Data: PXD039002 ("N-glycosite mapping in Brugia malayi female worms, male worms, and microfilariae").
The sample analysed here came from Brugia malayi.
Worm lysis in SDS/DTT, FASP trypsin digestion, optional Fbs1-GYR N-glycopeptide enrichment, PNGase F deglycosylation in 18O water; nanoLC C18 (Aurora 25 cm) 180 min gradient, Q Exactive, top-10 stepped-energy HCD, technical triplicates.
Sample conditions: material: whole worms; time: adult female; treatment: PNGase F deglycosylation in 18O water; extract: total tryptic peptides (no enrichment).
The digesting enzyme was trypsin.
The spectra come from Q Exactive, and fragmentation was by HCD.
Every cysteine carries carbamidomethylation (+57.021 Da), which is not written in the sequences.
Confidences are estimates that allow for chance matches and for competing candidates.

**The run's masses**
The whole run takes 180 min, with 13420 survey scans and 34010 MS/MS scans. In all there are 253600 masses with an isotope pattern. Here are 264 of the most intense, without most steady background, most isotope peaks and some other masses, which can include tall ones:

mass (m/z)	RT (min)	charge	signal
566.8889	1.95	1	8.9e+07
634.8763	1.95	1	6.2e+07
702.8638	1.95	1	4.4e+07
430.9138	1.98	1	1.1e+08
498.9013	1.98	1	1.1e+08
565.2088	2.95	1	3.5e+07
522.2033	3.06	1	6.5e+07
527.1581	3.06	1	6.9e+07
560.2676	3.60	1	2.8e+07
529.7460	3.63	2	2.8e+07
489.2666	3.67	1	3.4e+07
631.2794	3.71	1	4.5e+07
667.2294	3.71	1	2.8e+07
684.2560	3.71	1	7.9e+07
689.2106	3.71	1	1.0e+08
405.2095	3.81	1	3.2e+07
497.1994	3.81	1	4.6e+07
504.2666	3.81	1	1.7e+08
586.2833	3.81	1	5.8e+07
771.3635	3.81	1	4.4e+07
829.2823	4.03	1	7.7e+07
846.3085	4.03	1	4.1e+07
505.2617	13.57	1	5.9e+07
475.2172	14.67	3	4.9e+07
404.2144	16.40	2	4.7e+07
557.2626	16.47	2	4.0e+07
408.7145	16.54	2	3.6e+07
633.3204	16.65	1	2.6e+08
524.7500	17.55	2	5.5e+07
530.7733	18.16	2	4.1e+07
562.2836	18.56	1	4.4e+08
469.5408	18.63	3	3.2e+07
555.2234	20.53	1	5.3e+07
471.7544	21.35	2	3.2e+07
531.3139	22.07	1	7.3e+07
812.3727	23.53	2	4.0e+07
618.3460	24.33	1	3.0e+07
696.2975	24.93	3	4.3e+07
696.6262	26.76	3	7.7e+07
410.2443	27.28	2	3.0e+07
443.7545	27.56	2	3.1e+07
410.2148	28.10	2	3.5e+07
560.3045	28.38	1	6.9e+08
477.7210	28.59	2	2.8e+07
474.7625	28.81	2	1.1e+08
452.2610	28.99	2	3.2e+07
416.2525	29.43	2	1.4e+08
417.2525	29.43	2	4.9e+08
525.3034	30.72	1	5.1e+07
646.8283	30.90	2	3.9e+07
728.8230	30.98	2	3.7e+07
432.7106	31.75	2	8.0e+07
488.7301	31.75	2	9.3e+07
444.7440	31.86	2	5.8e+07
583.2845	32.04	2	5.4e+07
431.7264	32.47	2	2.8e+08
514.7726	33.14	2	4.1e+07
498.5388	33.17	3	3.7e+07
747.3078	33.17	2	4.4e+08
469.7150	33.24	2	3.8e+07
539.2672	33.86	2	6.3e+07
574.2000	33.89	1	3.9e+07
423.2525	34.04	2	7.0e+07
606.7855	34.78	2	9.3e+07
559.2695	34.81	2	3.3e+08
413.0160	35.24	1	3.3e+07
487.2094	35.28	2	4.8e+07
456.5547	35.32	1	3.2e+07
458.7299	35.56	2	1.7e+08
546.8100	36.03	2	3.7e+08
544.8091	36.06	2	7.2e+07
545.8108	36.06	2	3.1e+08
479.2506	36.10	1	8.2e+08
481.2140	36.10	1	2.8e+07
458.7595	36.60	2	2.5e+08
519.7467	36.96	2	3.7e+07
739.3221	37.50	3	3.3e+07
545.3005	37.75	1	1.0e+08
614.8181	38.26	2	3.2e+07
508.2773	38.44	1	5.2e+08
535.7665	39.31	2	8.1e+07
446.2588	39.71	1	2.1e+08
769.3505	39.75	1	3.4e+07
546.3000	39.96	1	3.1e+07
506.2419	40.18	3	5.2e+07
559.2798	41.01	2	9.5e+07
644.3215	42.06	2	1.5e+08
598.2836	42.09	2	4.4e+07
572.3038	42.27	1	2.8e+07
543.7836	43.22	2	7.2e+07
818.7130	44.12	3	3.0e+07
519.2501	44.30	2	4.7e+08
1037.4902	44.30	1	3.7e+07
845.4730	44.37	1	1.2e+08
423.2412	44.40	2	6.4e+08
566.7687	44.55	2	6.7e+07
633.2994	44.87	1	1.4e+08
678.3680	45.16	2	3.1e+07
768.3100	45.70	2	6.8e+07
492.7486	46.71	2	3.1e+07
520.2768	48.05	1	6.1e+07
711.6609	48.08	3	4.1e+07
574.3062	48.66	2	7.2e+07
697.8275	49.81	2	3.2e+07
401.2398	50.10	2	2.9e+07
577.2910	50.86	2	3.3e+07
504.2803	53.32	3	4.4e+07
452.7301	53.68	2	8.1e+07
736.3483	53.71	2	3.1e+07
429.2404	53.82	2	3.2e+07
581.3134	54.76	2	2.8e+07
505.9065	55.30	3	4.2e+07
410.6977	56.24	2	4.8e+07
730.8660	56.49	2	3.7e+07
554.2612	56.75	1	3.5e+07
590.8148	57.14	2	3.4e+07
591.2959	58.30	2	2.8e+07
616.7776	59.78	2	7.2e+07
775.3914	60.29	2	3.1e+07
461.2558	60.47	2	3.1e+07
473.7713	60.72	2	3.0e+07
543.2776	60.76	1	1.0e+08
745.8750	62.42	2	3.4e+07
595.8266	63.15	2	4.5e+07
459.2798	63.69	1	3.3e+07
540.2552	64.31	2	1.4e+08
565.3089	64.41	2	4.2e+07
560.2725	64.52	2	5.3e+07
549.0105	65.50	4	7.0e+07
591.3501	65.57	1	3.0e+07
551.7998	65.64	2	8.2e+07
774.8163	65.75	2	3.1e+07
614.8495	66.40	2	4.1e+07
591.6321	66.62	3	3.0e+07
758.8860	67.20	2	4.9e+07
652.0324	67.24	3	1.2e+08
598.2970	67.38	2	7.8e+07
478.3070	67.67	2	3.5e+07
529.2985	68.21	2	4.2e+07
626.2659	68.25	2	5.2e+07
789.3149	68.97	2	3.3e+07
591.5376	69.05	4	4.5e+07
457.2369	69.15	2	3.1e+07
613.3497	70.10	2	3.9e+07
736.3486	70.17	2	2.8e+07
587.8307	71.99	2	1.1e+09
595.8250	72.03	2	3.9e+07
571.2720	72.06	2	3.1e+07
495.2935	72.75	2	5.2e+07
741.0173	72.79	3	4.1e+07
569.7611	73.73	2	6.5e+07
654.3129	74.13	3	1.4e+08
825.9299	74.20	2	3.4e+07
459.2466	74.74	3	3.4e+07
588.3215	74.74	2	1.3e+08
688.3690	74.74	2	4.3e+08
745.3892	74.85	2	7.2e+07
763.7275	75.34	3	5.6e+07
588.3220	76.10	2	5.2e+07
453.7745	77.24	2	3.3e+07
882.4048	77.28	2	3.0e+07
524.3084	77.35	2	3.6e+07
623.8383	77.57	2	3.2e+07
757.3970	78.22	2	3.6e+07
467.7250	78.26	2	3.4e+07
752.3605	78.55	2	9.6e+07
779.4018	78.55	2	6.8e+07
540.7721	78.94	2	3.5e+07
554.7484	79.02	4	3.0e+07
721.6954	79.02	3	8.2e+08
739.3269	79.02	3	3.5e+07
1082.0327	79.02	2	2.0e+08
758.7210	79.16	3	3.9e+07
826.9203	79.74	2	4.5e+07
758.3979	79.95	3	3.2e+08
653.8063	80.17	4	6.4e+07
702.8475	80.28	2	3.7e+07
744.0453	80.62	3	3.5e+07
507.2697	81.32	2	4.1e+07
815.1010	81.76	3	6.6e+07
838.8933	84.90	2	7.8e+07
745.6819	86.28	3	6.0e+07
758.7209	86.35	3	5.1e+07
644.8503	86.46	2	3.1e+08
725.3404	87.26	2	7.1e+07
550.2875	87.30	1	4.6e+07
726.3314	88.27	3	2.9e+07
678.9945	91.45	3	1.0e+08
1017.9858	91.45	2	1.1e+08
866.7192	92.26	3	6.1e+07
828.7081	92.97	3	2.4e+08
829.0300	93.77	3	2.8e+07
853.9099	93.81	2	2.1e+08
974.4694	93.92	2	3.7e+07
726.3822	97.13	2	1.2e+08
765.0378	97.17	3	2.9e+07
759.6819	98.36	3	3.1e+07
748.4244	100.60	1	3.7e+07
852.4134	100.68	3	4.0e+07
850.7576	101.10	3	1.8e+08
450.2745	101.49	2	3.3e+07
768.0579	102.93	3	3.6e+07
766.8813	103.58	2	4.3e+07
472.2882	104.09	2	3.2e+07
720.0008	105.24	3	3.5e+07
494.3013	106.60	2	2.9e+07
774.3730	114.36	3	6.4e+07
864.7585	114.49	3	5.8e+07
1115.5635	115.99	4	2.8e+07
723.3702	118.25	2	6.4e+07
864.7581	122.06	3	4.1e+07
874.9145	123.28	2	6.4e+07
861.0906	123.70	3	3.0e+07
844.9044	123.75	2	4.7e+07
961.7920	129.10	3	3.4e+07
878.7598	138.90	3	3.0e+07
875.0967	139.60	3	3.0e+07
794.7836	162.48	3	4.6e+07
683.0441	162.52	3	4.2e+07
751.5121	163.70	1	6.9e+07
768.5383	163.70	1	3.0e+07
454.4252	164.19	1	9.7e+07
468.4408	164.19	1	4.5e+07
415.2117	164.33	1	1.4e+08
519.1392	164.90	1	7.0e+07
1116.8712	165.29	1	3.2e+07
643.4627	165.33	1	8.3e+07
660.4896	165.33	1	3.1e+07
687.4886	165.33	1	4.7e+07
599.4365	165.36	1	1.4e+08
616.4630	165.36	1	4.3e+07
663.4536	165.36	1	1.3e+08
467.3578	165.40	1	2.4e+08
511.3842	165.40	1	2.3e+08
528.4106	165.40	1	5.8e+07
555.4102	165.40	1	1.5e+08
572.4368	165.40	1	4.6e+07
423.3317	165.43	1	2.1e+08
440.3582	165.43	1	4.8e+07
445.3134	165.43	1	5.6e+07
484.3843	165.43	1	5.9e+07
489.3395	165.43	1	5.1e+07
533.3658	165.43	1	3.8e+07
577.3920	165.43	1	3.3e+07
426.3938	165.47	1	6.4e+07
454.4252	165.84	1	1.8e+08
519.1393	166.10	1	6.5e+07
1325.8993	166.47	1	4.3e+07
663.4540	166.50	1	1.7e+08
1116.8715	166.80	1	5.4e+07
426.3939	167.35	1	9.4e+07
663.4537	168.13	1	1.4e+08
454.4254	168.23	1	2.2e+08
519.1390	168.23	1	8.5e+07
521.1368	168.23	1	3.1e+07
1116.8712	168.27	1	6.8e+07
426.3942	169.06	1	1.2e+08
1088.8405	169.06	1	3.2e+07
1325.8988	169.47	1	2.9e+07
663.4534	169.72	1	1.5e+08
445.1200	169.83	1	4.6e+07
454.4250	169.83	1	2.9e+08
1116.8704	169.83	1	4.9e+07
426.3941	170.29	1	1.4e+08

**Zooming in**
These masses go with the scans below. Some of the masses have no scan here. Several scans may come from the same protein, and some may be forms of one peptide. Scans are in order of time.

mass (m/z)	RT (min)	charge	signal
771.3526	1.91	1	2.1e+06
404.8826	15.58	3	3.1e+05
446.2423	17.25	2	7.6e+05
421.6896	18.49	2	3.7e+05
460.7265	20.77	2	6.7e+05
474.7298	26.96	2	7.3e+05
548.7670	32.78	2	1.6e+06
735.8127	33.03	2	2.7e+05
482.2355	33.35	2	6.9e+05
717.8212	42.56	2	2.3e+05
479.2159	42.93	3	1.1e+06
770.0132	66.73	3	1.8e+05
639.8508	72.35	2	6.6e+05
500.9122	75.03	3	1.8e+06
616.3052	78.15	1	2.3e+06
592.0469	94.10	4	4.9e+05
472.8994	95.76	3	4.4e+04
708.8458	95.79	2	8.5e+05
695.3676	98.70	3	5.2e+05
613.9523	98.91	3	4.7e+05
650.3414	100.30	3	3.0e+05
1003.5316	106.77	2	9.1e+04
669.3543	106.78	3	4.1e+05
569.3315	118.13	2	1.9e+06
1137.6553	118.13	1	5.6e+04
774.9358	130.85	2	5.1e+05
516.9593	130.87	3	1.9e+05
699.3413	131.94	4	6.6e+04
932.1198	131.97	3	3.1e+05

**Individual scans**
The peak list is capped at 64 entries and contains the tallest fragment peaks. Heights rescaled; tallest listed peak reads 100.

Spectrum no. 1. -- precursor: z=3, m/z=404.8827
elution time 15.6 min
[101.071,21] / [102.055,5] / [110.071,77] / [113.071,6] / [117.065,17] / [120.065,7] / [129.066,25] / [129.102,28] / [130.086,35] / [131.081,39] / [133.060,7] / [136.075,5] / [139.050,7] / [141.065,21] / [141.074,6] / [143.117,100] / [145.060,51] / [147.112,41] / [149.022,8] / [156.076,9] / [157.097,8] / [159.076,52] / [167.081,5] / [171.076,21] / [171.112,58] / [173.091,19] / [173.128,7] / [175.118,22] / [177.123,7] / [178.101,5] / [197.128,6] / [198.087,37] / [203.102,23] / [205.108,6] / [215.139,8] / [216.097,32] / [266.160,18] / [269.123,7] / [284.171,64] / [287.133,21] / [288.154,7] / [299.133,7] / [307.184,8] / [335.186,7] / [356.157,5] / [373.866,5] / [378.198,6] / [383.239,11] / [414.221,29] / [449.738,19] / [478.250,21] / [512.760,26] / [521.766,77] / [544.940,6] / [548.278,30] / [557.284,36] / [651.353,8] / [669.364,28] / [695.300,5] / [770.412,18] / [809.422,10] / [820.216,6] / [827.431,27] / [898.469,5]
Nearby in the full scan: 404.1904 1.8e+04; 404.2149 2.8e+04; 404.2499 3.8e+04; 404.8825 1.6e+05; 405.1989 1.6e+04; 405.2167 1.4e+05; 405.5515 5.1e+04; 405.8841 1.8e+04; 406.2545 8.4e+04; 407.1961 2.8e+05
Best hit: VASGAGTGTQVHK
Match confidence: 99%
Identified fragments: 101.07: Imm-Q, 110.07: Imm-H, 117.07: internal SG-CO, 129.07: internal GA, 129.10: y1-H2O+, 130.09: y1-NH3+, 131.08: internal AS-CO, 141.07: internal AS-H2O, 143.12: a2+, 145.06: internal SG, 147.11: y1+, 159.08: internal AS, 171.11: b2+, 198.09: internal ASG-H2O, 216.10: internal ASG, 266.16: y2-H2O+, 269.12: internal GTQ-H2O, 284.17: y2+, 287.13: internal GTQ, 335.19: y6++, 383.24: y3+, 414.22: y8++, 449.74: y9++, 478.25: y10++, 512.76: y11-H2O++, 521.77: y11++, 548.28: y12-H2O++, 557.28: y12++, 651.35: y6-H2O+, 669.36: y6+, 770.41: y7+, 809.42: y8-H2O+, 827.43: y8+, 898.47: y9+

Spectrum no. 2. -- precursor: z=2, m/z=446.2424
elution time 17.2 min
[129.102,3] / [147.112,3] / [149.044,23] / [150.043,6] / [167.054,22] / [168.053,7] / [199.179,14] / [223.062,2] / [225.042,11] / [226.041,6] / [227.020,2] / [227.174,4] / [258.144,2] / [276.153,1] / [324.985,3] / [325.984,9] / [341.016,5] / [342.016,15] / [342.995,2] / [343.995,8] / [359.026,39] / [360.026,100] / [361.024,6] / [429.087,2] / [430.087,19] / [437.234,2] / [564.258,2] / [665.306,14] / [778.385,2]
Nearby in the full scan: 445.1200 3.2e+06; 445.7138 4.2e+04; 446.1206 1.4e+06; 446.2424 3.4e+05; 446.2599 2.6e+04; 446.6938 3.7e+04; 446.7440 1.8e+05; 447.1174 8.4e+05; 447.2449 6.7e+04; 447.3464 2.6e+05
Best hit: IITSSNEK
Match confidence: 90%
Identified fragments: 129.10: y1-H2O+, 147.11: y1+, 199.18: a2+, 227.17: b2+, 258.14: y2-H2O+, 276.15: y2+, 437.23: precursor-H2O++, 564.26: y5+, 665.31: y6+, 778.39: y7+

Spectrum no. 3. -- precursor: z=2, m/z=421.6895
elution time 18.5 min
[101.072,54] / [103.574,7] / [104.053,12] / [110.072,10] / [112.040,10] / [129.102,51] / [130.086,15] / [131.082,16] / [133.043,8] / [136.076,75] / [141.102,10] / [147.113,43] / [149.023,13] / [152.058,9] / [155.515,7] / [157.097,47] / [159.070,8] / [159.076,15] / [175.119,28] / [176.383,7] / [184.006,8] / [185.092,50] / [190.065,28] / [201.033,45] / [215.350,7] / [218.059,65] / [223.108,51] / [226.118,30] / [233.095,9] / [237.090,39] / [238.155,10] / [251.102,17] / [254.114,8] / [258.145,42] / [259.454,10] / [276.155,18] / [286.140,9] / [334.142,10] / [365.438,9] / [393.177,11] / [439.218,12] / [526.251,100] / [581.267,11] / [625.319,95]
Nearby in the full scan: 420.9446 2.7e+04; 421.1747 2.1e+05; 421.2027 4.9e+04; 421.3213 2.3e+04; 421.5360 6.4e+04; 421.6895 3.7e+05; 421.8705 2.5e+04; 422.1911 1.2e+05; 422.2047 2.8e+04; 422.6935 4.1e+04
Best hit: GCVSYEK
Match confidence: 99%
Identified fragments: 129.10: y1-H2O+, 130.09: y1-NH3+, 133.04: Imm-C(cam), 136.08: Imm-Y, 147.11: y1+, 190.07: a2+, 218.06: b2+, 223.11: internal SY-CO, 251.10: internal SY, 258.15: y2-H2O+, 276.16: y2+, 393.18: y6++, 439.22: y3+, 526.25: y4+, 625.32: y5+

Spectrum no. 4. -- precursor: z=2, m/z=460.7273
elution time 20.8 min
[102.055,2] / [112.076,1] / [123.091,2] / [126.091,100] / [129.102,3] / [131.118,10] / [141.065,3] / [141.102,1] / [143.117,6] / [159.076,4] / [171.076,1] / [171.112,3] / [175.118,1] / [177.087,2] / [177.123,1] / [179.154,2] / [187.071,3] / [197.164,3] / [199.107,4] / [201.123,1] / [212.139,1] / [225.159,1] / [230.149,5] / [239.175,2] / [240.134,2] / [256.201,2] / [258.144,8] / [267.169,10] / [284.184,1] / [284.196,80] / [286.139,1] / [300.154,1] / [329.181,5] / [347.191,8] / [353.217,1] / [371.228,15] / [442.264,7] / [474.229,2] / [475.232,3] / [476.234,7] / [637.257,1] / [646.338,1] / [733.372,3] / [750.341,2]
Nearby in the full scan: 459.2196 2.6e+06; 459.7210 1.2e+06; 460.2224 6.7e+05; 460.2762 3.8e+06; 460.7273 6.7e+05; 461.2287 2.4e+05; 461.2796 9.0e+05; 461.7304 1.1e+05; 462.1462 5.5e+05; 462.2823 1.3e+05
Best hit: none found

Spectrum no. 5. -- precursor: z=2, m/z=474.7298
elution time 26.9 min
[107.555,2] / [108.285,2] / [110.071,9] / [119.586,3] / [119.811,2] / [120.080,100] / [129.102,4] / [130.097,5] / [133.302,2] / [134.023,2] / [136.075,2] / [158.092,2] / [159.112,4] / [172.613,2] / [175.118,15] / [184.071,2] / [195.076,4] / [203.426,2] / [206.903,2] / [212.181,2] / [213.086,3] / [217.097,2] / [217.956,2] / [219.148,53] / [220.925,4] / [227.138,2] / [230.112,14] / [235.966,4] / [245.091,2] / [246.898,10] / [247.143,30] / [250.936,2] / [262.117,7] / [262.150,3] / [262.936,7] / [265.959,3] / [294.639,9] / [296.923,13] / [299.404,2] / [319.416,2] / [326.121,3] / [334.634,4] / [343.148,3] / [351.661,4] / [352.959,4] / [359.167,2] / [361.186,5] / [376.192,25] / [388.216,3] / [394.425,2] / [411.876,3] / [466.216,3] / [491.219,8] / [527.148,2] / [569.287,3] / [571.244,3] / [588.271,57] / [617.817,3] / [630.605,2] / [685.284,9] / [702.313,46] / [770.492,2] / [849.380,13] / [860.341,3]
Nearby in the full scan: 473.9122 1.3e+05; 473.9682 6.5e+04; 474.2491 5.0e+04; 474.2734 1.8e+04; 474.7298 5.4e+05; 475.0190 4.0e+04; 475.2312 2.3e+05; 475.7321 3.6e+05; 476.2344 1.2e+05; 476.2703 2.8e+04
Best hit: VFNPDNSR
Match confidence: 99%
Identified fragments: 120.08: Imm-F, 158.09: y1-NH3+, 175.12: y1+, 213.09: internal PD, 219.15: a2+, 247.14: b2+, 262.12: internal FN, 262.15: y2+, 294.64: y5++, 343.15: y6-NH3++, 351.66: y6++, 359.17: y3-NH3+, 361.19: b3+, 376.19: y3+, 466.22: precursor-NH3++, 491.22: y4+, 571.24: y5-NH3+, 588.27: y5+, 685.28: y6-NH3+, 702.31: y6+, 849.38: y7+

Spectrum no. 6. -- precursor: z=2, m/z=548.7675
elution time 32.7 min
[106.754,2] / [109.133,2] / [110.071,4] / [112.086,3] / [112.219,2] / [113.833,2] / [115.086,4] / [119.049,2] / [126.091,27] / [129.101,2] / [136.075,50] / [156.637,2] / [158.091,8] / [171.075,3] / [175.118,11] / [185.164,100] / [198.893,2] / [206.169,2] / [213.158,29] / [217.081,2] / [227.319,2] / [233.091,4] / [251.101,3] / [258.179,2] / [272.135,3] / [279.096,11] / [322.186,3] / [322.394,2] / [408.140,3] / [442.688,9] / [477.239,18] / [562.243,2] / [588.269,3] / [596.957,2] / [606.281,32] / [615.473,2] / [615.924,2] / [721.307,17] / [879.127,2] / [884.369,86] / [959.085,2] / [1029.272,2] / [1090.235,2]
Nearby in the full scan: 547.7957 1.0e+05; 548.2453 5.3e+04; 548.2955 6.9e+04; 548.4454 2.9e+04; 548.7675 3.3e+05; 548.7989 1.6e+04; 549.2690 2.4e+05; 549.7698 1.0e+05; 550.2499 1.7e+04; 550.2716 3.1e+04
Best hit: LVYDESTNR
Match confidence: 99%
Identified fragments: 112.09: Imm-R-NH3, 136.08: Imm-Y, 158.09: y1-NH3+, 175.12: y1+, 185.16: a2+, 213.16: b2+, 217.08: internal ES, 251.10: internal YD-CO, 272.14: y2-NH3+, 279.10: internal YD, 408.14: internal YDE, 442.69: y7++, 477.24: y4+, 588.27: y5-H2O+, 606.28: y5+, 721.31: y6+, 884.37: y7+

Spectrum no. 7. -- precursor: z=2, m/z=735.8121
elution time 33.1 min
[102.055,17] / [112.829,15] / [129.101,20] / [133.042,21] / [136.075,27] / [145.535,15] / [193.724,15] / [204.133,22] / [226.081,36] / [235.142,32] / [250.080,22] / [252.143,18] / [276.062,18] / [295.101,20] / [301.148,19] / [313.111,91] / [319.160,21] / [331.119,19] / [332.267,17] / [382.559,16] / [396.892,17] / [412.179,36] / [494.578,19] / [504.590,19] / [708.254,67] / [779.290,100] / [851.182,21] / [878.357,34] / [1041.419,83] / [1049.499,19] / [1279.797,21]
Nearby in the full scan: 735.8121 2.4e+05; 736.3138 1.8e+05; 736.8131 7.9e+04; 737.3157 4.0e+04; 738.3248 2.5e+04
Best hit: ENSVYVADCNDGK
Match confidence: 99%
Identified fragments: 102.06: a1+, 129.10: y1-H2O+, 133.04: Imm-C(cam), 136.08: Imm-Y, 204.13: y2+, 226.08: b2-H2O+, 276.06: internal DC, 301.15: y3-H2O+, 313.11: b3-H2O+, 319.16: y3+, 331.12: b3+, 412.18: b4-H2O+, 708.25: y6+, 779.29: y7+, 878.36: y8+, 1041.42: y9+

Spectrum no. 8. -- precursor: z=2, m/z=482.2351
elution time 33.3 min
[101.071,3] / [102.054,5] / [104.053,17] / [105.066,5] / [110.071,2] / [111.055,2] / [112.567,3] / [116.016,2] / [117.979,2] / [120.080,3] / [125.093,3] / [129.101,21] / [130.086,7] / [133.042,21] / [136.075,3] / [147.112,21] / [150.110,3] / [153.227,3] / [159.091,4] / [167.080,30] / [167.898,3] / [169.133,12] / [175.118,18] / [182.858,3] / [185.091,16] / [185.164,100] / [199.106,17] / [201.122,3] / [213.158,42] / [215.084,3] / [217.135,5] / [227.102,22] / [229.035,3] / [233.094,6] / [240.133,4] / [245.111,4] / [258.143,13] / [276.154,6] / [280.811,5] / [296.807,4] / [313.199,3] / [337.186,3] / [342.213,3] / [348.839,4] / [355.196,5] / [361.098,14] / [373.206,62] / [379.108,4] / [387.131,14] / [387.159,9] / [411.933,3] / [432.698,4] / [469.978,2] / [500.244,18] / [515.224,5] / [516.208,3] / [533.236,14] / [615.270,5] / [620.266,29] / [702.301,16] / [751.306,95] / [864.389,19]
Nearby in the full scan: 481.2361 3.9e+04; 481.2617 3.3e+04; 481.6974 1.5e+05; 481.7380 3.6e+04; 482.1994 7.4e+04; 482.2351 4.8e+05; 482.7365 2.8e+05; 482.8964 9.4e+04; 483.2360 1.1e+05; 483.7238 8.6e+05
Best hit: VLMSCPEK
Match confidence: 99%
Identified fragments: 102.05: Imm-E, 104.05: Imm-M, 129.10: y1-H2O+, 130.09: y1-NH3+, 133.04: Imm-C(cam), 147.11: y1+, 185.16: a2+, 199.11: internal PE-CO, 213.16: b2+, 227.10: internal PE, 258.14: y2-H2O+, 276.15: y2+, 355.20: y3-H2O+, 361.10: internal MSC-H2O, 373.21: y3+, 379.11: internal MSC, 387.13: internal CPE, 432.70: y7++, 515.22: y4-H2O+, 516.21: y4-NH3+, 533.24: y4+, 620.27: y5+, 751.31: y6+, 864.39: y7+

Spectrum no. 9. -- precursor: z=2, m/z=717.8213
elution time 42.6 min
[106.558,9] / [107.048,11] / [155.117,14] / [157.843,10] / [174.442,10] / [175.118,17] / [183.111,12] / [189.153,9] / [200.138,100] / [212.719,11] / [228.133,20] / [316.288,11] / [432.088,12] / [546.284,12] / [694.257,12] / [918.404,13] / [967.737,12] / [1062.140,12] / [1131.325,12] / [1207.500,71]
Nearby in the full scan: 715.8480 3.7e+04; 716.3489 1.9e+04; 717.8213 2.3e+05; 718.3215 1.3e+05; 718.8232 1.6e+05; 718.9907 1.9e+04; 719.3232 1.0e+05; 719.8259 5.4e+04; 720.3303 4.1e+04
Best hit: NISSDEQDIEER
Match confidence: 85%
Identified fragments: 175.12: y1+, 200.14: a2+, 228.13: b2+, 546.28: y4+, 918.40: y7+, 1207.50: y10+

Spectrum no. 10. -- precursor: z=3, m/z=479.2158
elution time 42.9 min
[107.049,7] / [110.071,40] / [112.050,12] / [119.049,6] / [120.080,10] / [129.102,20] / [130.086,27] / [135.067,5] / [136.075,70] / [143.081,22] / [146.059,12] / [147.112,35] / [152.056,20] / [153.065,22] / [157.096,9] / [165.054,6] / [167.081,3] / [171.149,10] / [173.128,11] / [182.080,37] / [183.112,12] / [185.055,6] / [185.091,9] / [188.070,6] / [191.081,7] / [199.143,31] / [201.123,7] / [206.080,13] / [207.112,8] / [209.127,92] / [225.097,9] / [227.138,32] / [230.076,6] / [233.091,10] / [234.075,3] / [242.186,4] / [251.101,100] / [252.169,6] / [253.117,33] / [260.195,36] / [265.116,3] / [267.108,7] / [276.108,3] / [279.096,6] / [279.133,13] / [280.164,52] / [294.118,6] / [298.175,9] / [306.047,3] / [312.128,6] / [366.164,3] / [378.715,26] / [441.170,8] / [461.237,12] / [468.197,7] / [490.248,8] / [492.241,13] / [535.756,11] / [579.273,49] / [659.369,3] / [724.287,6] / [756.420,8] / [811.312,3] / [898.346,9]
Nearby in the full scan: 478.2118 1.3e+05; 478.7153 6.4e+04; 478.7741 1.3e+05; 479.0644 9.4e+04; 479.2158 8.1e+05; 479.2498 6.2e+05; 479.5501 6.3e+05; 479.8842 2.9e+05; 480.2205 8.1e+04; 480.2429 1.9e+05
Best hit: DYSSHENIDDIK
Match confidence: 99%
Identified fragments: 110.07: Imm-H, 129.10: y1-H2O+, 130.09: y1-NH3+, 136.08: Imm-Y, 147.11: y1+, 242.19: y2-H2O+, 251.10: a2+, 260.20: y2+, 279.10: b2+, 294.12: internal SSH-H2O, 312.13: internal SSH, 441.17: internal SSHE, 490.25: y4+, 492.24: y8++, 535.76: y9++, 579.27: y10++

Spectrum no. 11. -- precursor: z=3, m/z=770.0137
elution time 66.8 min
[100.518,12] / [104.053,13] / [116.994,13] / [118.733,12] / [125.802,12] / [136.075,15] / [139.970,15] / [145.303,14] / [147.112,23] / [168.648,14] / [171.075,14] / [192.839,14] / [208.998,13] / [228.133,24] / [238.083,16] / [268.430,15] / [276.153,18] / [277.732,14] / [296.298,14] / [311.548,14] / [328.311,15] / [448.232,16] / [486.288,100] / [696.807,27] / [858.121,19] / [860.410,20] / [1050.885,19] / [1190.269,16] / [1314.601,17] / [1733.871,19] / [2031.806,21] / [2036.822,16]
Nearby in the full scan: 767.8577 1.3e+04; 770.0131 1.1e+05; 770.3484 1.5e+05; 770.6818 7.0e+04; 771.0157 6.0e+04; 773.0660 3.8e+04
Best hit: VQCTNELATN[Deamidated]GQMDQMPIEK
Match confidence: 75%
Not ruled out: VQCTN[Deamidated]ELATNGQMDQMPIEK (prob. 10%)
Identified fragments (top candidate): 104.05: Imm-M, 147.11: y1+, 228.13: b2+, 276.15: y2+, 486.29: y4+, 696.81: y12++, 860.41: y7+

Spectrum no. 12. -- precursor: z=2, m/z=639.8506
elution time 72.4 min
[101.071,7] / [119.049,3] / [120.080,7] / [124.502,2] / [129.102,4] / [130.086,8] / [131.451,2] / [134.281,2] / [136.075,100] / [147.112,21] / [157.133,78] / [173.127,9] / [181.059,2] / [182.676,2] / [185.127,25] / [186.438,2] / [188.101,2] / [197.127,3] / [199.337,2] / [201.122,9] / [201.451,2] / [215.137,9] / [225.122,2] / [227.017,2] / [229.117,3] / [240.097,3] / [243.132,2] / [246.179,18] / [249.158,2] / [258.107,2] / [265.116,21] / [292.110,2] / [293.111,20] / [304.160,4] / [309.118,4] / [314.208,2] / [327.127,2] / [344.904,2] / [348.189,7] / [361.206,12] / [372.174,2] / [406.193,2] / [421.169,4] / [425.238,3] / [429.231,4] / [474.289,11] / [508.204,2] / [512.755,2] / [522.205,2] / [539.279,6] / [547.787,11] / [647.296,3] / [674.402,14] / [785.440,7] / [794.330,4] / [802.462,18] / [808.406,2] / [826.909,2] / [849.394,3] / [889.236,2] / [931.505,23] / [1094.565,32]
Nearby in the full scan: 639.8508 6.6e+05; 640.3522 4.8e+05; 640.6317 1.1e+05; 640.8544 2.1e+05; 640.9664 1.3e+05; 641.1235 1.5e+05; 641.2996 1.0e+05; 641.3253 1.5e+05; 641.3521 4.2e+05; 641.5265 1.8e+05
Best hit: AIYEQSLLDVK
Match confidence: 99%
Identified fragments: 101.07: Imm-Q, 129.10: y1-H2O+, 130.09: y1-NH3+, 136.08: Imm-Y, 147.11: y1+, 157.13: a2+, 173.13: internal SL-CO, 185.13: b2+, 201.12: internal SL, 229.12: internal LD, 240.10: internal EQ-H2O, 246.18: y2+, 258.11: internal EQ, 265.12: internal YE-CO, 293.11: internal YE, 314.21: internal SLL, 348.19: b3+, 361.21: y3+, 406.19: internal IYE, 421.17: internal YEQ, 429.23: internal SLLD, 474.29: y4+, 508.20: internal YEQS, 539.28: y9-NH3++, 547.79: y9++, 674.40: y6+, 785.44: y7-NH3+, 802.46: y7+, 931.51: y8+, 1094.57: y9+

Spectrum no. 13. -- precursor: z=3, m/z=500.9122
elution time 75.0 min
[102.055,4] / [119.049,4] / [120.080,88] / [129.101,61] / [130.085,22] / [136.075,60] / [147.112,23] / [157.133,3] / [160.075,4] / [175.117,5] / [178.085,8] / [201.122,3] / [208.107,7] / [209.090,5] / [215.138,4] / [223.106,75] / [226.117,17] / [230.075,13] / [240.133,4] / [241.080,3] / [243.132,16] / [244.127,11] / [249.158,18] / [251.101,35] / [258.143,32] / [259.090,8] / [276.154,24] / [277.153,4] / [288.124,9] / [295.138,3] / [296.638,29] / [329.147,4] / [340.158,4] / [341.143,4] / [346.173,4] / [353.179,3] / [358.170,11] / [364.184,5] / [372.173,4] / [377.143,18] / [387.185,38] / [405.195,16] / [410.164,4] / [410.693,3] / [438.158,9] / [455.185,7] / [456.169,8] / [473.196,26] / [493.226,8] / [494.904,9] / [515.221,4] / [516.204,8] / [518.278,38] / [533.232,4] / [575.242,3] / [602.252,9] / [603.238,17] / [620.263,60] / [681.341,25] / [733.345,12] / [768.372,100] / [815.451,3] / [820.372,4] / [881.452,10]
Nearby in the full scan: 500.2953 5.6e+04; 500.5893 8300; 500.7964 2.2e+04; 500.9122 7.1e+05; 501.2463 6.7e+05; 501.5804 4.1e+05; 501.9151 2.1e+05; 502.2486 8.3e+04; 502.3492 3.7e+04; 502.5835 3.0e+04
Best hit: DKNDFISYIEEK
Match confidence: 99%
Identified fragments: 102.06: Imm-E, 120.08: Imm-F, 129.10: y1-H2O+, 130.09: y1-NH3+, 136.08: Imm-Y, 147.11: y1+, 201.12: internal IS, 215.14: internal IE-CO, 223.11: internal SY-CO, 226.12: b2-H2O+, 230.08: internal ND, 241.08: internal EE-H2O, 243.13: internal IE, 244.13: b2+, 249.16: internal YI-CO, 251.10: internal SY, 258.14: y2-H2O+, 259.09: internal EE, 276.15: y2+, 277.15: internal YI, 340.16: b3-H2O+, 341.14: b3-NH3+, 346.17: internal ISY-H2O, 358.17: b3+, 364.18: internal ISY, 372.17: internal IEE, 377.14: internal NDF, 387.19: y3-H2O+, 405.20: y3+, 410.69: b7++, 455.19: b4-H2O+, 456.17: b4-NH3+, 473.20: b4+, 493.23: internal SYIE, 494.90: precursor-H2O+++, 518.28: y4+, 602.25: b5-H2O+, 603.24: b5-NH3+, 620.26: b5+, 681.34: y5+, 733.35: b6+, 768.37: y6+, 820.37: b7+, 881.45: y7+

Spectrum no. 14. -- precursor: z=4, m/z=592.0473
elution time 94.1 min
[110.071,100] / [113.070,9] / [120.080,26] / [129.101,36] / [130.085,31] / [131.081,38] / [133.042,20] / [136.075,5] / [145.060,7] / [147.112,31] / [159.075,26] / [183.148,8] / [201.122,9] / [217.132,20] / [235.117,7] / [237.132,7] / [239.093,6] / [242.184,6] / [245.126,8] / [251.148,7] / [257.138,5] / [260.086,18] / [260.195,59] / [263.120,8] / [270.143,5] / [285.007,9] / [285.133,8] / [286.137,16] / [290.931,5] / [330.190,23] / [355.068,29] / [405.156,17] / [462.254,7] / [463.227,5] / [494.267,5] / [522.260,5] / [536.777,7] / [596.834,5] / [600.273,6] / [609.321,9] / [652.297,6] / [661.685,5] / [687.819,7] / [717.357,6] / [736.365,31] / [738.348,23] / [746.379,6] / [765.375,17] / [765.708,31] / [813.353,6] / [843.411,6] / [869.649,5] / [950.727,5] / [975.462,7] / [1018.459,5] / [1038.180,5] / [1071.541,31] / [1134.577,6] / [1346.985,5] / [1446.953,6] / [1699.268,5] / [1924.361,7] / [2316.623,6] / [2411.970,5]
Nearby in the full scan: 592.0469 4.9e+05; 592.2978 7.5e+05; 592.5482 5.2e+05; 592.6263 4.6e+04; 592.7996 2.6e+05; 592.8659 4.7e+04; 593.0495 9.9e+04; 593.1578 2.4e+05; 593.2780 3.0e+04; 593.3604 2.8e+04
Best hit: ASGDLVHPLPFCPDLHFSDLK
Match confidence: 99%
Identified fragments: 110.07: Imm-H, 120.08: Imm-F, 129.10: y1-H2O+, 130.09: y1-NH3+, 131.08: a2+, 133.04: Imm-C(cam), 145.06: internal SG, 147.11: y1+, 159.08: b2+, 217.13: internal PF-CO, 235.12: internal HP, 237.13: internal VH, 242.18: y2-H2O+, 245.13: internal PF, 251.15: internal LH, 257.14: internal HF-CO, 260.09: internal SGD, 260.20: y2+, 285.13: internal HF, 286.14: internal GDL, 405.16: internal PFC, 462.25: y4+, 463.23: internal PDLH, 494.27: b10++, 609.32: y5+, 717.36: y18+++, 736.37: y19+++, 738.35: y12++, 746.38: y6+, 765.38: y20+++, 765.71: y20+++ 13C, 843.41: y14++, 1071.54: y9+, 1134.58: b11+

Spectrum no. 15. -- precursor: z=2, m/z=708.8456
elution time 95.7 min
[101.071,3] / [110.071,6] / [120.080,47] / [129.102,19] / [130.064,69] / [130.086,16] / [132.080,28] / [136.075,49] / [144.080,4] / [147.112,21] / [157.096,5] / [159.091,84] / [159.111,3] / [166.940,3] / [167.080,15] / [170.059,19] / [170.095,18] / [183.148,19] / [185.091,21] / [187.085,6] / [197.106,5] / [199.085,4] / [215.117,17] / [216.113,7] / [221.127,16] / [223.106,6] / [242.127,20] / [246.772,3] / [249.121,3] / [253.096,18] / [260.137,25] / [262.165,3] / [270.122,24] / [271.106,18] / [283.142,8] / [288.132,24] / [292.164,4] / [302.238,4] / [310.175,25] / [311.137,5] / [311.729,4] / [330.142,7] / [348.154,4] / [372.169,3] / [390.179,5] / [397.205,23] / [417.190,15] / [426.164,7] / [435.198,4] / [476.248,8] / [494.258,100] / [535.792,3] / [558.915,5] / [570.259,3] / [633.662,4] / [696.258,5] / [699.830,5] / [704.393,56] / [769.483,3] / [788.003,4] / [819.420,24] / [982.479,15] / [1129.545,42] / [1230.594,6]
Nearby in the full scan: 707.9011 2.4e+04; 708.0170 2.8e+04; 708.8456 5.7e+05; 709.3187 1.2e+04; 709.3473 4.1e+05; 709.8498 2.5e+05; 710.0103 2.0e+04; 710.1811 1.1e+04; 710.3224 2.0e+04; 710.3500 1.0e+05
Best hit: WTFYDPIPSYK
Match confidence: 99%
Identified fragments: 120.08: Imm-F, 129.10: y1-H2O+, 130.09: y1-NH3+, 136.08: Imm-Y, 147.11: y1+, 157.10: internal PS-CO, 159.09: Imm-W, 167.08: internal PS-H2O, 185.09: internal PS, 221.13: internal TF-CO, 249.12: internal TF, 260.14: a2+, 270.12: b2-H2O+, 283.14: internal FY-CO, 288.13: b2+, 292.16: y2-H2O+, 310.18: y2+, 311.14: internal FY, 330.14: internal PSY-H2O, 348.15: internal PSY, 397.21: y3+, 417.19: b3-H2O+, 426.16: internal FYD, 435.20: b3+, 476.25: y4-H2O+, 494.26: y4+, 699.83: precursor-H2O++, 704.39: y6+, 819.42: y7+, 982.48: y8+, 1129.55: y9+, 1230.59: y10+

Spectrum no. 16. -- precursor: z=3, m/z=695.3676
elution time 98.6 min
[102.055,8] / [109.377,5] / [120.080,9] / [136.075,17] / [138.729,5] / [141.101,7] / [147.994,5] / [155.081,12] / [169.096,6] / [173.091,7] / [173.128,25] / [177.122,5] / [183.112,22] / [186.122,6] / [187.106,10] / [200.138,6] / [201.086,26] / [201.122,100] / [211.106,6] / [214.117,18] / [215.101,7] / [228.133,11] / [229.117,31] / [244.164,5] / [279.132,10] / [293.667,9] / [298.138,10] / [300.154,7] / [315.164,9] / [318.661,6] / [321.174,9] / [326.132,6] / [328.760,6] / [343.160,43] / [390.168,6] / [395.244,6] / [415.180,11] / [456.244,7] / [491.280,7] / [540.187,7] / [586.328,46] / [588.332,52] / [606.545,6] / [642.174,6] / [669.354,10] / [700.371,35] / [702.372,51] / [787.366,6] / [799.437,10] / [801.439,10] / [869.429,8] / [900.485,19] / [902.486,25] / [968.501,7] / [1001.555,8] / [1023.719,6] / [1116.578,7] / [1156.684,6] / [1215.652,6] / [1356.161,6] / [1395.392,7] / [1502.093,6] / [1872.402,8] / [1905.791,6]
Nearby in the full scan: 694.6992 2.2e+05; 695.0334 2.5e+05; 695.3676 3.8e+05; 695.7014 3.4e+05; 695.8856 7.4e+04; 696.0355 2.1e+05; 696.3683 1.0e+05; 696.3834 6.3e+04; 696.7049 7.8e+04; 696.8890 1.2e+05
Best hit: DLNINVAEVDVTVNPGLSGR as its M+2 isotope
Match confidence: 99%
Identified fragments: 102.06: Imm-E, 155.08: internal PG, 173.09: internal AE-CO, 186.12: internal NV-CO, 187.11: internal VD-CO, 200.14: internal LN-CO, 201.09: internal AE, 201.12: a2+, 211.11: b2-H2O+, 214.12: internal NV, 215.10: internal VD, 228.13: internal LN, 229.12: b2+, 293.67: y6++, 300.15: internal VAE, 315.16: a3+, 326.13: b3-NH3+, 343.16: b3+, 415.18: internal AEVD, 456.24: b4+, 491.28: y10-H2O++, 586.33: y6+, 669.35: b6+, 700.37: y7+, 799.44: y8+, 869.43: b8+, 900.49: y9+, 968.50: b9+

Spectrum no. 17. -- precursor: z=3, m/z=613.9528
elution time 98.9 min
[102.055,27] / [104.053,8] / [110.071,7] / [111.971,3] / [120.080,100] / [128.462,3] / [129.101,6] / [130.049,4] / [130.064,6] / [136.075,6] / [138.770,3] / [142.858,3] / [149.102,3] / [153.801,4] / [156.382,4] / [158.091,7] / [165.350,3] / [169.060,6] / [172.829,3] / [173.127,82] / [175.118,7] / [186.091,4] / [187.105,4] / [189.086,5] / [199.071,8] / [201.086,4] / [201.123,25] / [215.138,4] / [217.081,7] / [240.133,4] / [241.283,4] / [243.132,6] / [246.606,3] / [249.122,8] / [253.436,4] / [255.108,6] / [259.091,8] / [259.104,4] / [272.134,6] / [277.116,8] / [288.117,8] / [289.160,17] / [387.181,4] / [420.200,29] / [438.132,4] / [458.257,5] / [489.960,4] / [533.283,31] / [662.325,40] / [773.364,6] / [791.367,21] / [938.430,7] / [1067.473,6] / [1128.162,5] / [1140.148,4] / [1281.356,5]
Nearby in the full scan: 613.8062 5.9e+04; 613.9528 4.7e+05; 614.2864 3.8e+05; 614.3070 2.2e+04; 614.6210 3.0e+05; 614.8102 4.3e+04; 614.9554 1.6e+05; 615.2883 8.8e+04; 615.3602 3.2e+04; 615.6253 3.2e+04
Best hit: no peptide assigned

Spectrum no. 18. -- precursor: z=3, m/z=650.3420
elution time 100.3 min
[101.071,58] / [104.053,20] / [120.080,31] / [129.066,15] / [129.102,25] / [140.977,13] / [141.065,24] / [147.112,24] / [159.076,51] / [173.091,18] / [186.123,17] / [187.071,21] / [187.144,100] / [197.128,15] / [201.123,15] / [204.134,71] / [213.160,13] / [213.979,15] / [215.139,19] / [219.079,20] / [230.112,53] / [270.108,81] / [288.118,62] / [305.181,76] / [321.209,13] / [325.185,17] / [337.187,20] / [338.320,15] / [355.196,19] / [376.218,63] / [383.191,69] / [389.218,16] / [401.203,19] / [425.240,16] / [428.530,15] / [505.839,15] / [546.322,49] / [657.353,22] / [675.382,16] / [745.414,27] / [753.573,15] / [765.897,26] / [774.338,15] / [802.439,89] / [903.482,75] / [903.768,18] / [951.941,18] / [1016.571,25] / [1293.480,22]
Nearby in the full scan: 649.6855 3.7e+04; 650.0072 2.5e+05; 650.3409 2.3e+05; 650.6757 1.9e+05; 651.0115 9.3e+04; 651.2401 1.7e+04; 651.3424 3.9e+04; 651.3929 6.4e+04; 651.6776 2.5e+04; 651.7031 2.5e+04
Best hit: ADTIIDMATLTGAQGLATGK as its M+1 isotope
Match confidence: 99%
Identified fragments: 101.07: Imm-Q, 104.05: Imm-M, 129.07: internal GA, 129.10: y1-H2O+, 147.11: y1+, 159.08: a2+, 173.09: internal AT, 186.12: y2-H2O+, 187.07: b2+, 187.14: internal TI-CO, 197.13: internal TI-H2O, 204.13: y2+, 215.14: internal TI, 230.11: internal TGA, 270.11: b3-H2O+, 288.12: b3+, 305.18: y3+, 376.22: y4+, 383.19: b4-H2O+, 401.20: b4+, 546.32: y6+, 657.35: y7-NH3+, 745.41: y8+, 765.90: y16-NH3++, 802.44: y9+, 903.48: y10+, 1016.57: y11+

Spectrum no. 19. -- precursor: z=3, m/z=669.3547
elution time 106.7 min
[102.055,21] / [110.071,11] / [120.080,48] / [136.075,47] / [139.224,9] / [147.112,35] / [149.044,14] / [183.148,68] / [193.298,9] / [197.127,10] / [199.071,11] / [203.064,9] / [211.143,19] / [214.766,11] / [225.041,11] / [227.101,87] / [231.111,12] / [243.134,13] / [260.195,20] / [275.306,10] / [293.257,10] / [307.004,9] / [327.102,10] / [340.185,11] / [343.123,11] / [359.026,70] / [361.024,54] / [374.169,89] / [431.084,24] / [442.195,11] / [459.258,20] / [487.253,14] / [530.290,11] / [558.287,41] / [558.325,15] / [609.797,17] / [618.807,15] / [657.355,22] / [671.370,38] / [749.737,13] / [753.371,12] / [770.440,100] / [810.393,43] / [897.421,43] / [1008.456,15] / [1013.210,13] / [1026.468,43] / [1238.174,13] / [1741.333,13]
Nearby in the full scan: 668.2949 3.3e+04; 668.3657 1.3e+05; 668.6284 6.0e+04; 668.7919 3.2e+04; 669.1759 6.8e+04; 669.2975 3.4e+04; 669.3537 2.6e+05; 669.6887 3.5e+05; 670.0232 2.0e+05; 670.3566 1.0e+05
Best hit: VPEFIALPIESGSENYLK
Match confidence: 99%
Identified fragments: 102.06: Imm-E, 120.08: Imm-F, 136.08: Imm-Y, 147.11: y1+, 197.13: b2+, 260.20: y2+, 340.19: internal PIE, 374.17: internal PEF, 487.25: internal PEFI, 558.29: internal PEFIA, 609.80: y11-H2O++, 618.81: y11++, 657.36: b6+, 671.37: internal PEFIAL, 753.37: y6+, 770.44: b7+, 810.39: y7+, 897.42: y8+, 1008.46: y9-H2O+, 1026.47: y9+

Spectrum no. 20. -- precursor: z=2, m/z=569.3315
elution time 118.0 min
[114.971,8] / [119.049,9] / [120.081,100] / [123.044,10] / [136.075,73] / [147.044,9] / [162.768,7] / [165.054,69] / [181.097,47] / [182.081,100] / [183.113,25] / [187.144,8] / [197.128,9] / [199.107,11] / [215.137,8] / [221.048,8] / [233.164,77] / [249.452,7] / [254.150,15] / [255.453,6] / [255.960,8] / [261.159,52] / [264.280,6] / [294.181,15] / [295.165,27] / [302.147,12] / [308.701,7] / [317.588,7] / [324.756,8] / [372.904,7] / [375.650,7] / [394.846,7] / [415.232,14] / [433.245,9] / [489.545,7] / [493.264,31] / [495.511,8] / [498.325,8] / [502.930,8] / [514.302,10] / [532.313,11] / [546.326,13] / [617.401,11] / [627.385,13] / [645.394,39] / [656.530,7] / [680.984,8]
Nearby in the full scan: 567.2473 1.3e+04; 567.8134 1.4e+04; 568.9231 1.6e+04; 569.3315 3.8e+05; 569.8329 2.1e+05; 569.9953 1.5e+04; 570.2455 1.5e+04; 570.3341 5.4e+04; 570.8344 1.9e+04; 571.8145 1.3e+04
Best hit: FLVTALPTIY
Match confidence: 99%
Identified fragments: 120.08: Imm-F, 136.08: Imm-Y, 181.10: internal PT-H2O, 182.08: y1+, 187.14: internal TI-CO, 197.13: internal TI-H2O, 199.11: internal PT, 215.14: internal TI, 233.16: a2+, 261.16: b2+, 295.17: y2+, 493.26: y4+, 514.30: b5-H2O+, 532.31: b5+, 617.40: a6+, 627.39: b6-H2O+, 645.39: b6+

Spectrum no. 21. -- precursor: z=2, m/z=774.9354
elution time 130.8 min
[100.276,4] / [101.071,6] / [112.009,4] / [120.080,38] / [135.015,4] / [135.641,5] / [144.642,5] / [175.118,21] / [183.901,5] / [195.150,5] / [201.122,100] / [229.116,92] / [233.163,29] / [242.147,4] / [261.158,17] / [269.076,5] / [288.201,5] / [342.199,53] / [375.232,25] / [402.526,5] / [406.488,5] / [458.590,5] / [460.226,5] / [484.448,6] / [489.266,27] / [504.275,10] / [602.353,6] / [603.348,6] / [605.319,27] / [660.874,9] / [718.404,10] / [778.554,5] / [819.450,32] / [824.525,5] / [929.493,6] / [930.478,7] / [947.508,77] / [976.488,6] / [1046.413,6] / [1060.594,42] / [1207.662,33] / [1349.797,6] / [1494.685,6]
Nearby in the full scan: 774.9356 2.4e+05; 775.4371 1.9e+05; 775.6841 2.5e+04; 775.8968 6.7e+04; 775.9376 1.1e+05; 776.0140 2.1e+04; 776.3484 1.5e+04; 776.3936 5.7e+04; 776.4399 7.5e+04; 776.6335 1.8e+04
Best hit: DLLFLQTLTESIR
Match confidence: 99%
Identified fragments: 101.07: Imm-Q, 120.08: Imm-F, 175.12: y1+, 201.12: a2+, 229.12: b2+, 233.16: internal LF-CO, 242.15: internal LQ, 261.16: internal LF, 288.20: y2+, 342.20: b3+, 375.23: y3+, 489.27: b4+, 504.28: y4+, 602.35: b5+, 605.32: y5+, 660.87: y11++, 718.40: y6+, 819.45: y7+, 929.49: y8-H2O+, 930.48: y8-NH3+, 947.51: y8+, 1060.59: y9+, 1207.66: y10+

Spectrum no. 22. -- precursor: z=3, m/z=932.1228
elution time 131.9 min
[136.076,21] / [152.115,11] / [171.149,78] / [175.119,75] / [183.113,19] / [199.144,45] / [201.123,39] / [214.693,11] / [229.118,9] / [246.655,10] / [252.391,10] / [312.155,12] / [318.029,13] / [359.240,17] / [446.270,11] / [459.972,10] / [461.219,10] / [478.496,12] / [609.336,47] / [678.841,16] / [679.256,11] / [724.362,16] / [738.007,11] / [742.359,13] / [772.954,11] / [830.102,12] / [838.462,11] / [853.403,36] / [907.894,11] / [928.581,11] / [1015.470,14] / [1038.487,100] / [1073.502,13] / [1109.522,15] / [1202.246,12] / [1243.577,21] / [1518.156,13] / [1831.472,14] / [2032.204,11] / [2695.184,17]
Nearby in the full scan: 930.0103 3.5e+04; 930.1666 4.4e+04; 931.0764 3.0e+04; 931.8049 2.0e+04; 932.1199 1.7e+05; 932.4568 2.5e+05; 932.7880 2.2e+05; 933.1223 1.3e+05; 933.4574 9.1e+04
Best hit: VVLDGEECLIDILDTAGQEDYSAIR
Match confidence: 99%
Identified fragments: 136.08: Imm-Y, 171.15: a2+, 175.12: y1+, 199.14: b2+, 201.12: internal LD-CO, 229.12: internal LD, 359.24: y3+, 446.27: y4+, 609.34: y5+, 724.36: y6+, 742.36: b7+, 853.40: y7+, 1015.47: b9+, 1038.49: y9+, 1109.52: y10+, 1243.58: b11+

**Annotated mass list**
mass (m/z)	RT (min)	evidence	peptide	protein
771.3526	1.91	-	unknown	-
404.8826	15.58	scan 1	VASGAGTGTQVHK	Bma-ral-1
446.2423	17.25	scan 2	IITSSNEK	Bma-cbd-1
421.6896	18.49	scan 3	GCVSYEK	Bma-cbd-1
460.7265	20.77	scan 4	unknown	-
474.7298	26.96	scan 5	VFNPDNSR	Bma-cbd-1
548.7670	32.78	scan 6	LVYDESTNR	Bma-cbd-1
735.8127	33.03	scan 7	ENSVYVADCNDGK	Bma-cbd-1
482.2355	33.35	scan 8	VLMSCPEK	Bma-cbd-1
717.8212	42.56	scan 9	NISSDEQDIEER	Bma-cbd-1
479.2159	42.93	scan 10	DYSSHENIDDIK	Bma-cbd-1
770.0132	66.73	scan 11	VQCTNELATN[Deamidated]GQMDQMPIEK (uncertain)	Bma-cbd-1
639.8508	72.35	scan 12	AIYEQSLLDVK	Bma-cbd-1
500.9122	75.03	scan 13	DKNDFISYIEEK	bma-dpy-11
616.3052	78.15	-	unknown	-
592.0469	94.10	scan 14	ASGDLVHPLPFCPDLHFSDLK	bma-lap-1
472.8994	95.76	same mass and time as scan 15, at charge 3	WTFYDPIPSYK	bma-dpy-11
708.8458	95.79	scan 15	WTFYDPIPSYK	bma-dpy-11
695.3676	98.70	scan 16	DLNINVAEVDVTVNPGLSGR as its M+2 isotope	bma-dpy-11
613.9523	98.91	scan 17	unknown	-
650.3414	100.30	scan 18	ADTIIDMATLTGAQGLATGK as its M+1 isotope	bma-lap-1
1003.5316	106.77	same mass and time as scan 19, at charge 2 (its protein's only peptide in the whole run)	VPEFIALPIESGSENYLK	Bm3848 (A0A0H5SKM8) (rests on one peptide)
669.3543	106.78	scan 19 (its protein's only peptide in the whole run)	VPEFIALPIESGSENYLK	Bm3848 (A0A0H5SKM8) (rests on one peptide)
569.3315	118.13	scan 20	FLVTALPTIY	bma-dpy-11
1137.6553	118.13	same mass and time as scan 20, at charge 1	FLVTALPTIY	bma-dpy-11
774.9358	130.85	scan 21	DLLFLQTLTESIR	bma-lap-1
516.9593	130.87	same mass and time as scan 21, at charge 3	DLLFLQTLTESIR	bma-lap-1
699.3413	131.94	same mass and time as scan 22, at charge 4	VVLDGEECLIDILDTAGQEDYSAIR	Bma-ral-1
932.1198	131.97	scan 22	VVLDGEECLIDILDTAGQEDYSAIR	Bma-ral-1

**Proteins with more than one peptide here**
- Scans 1 and 22: 2 peptides of small monomeric GTPase (Bma-ral-1, A0A7I4KLU1). These scans cover residues 83-95 and 134-158 of its 289 residues.
- Scans 2, 3, 5, 6, 7, 8, 9, 10, 11 and 12: 10 peptides of Chitin binding Peritrophin-A domain containing protein (Bma-cbd-1, A0A4E9EQC2). These scans cover residues 897-904, 1036-1052, 1071-1082, 1144-1151, 1214-1220, 1283-1302, 1836-1848 and 1938-1960 of its 2540 residues.
- Scans 13, 15, 16 and 20: 4 peptides of Thioredoxin-related transmembrane protein 1 (bma-dpy-11, A0A0H5SEG0). These scans cover residues 68-97, 112-123 and 125-135 of its 264 residues.
- Scans 14, 18 and 21: 3 peptides of Aminopeptidase ZK353.6 in chromosome III, putative (bma-lap-1, A0A0J9XW25). These scans cover residues 188-200, 384-403 and 425-445 of its 523 residues.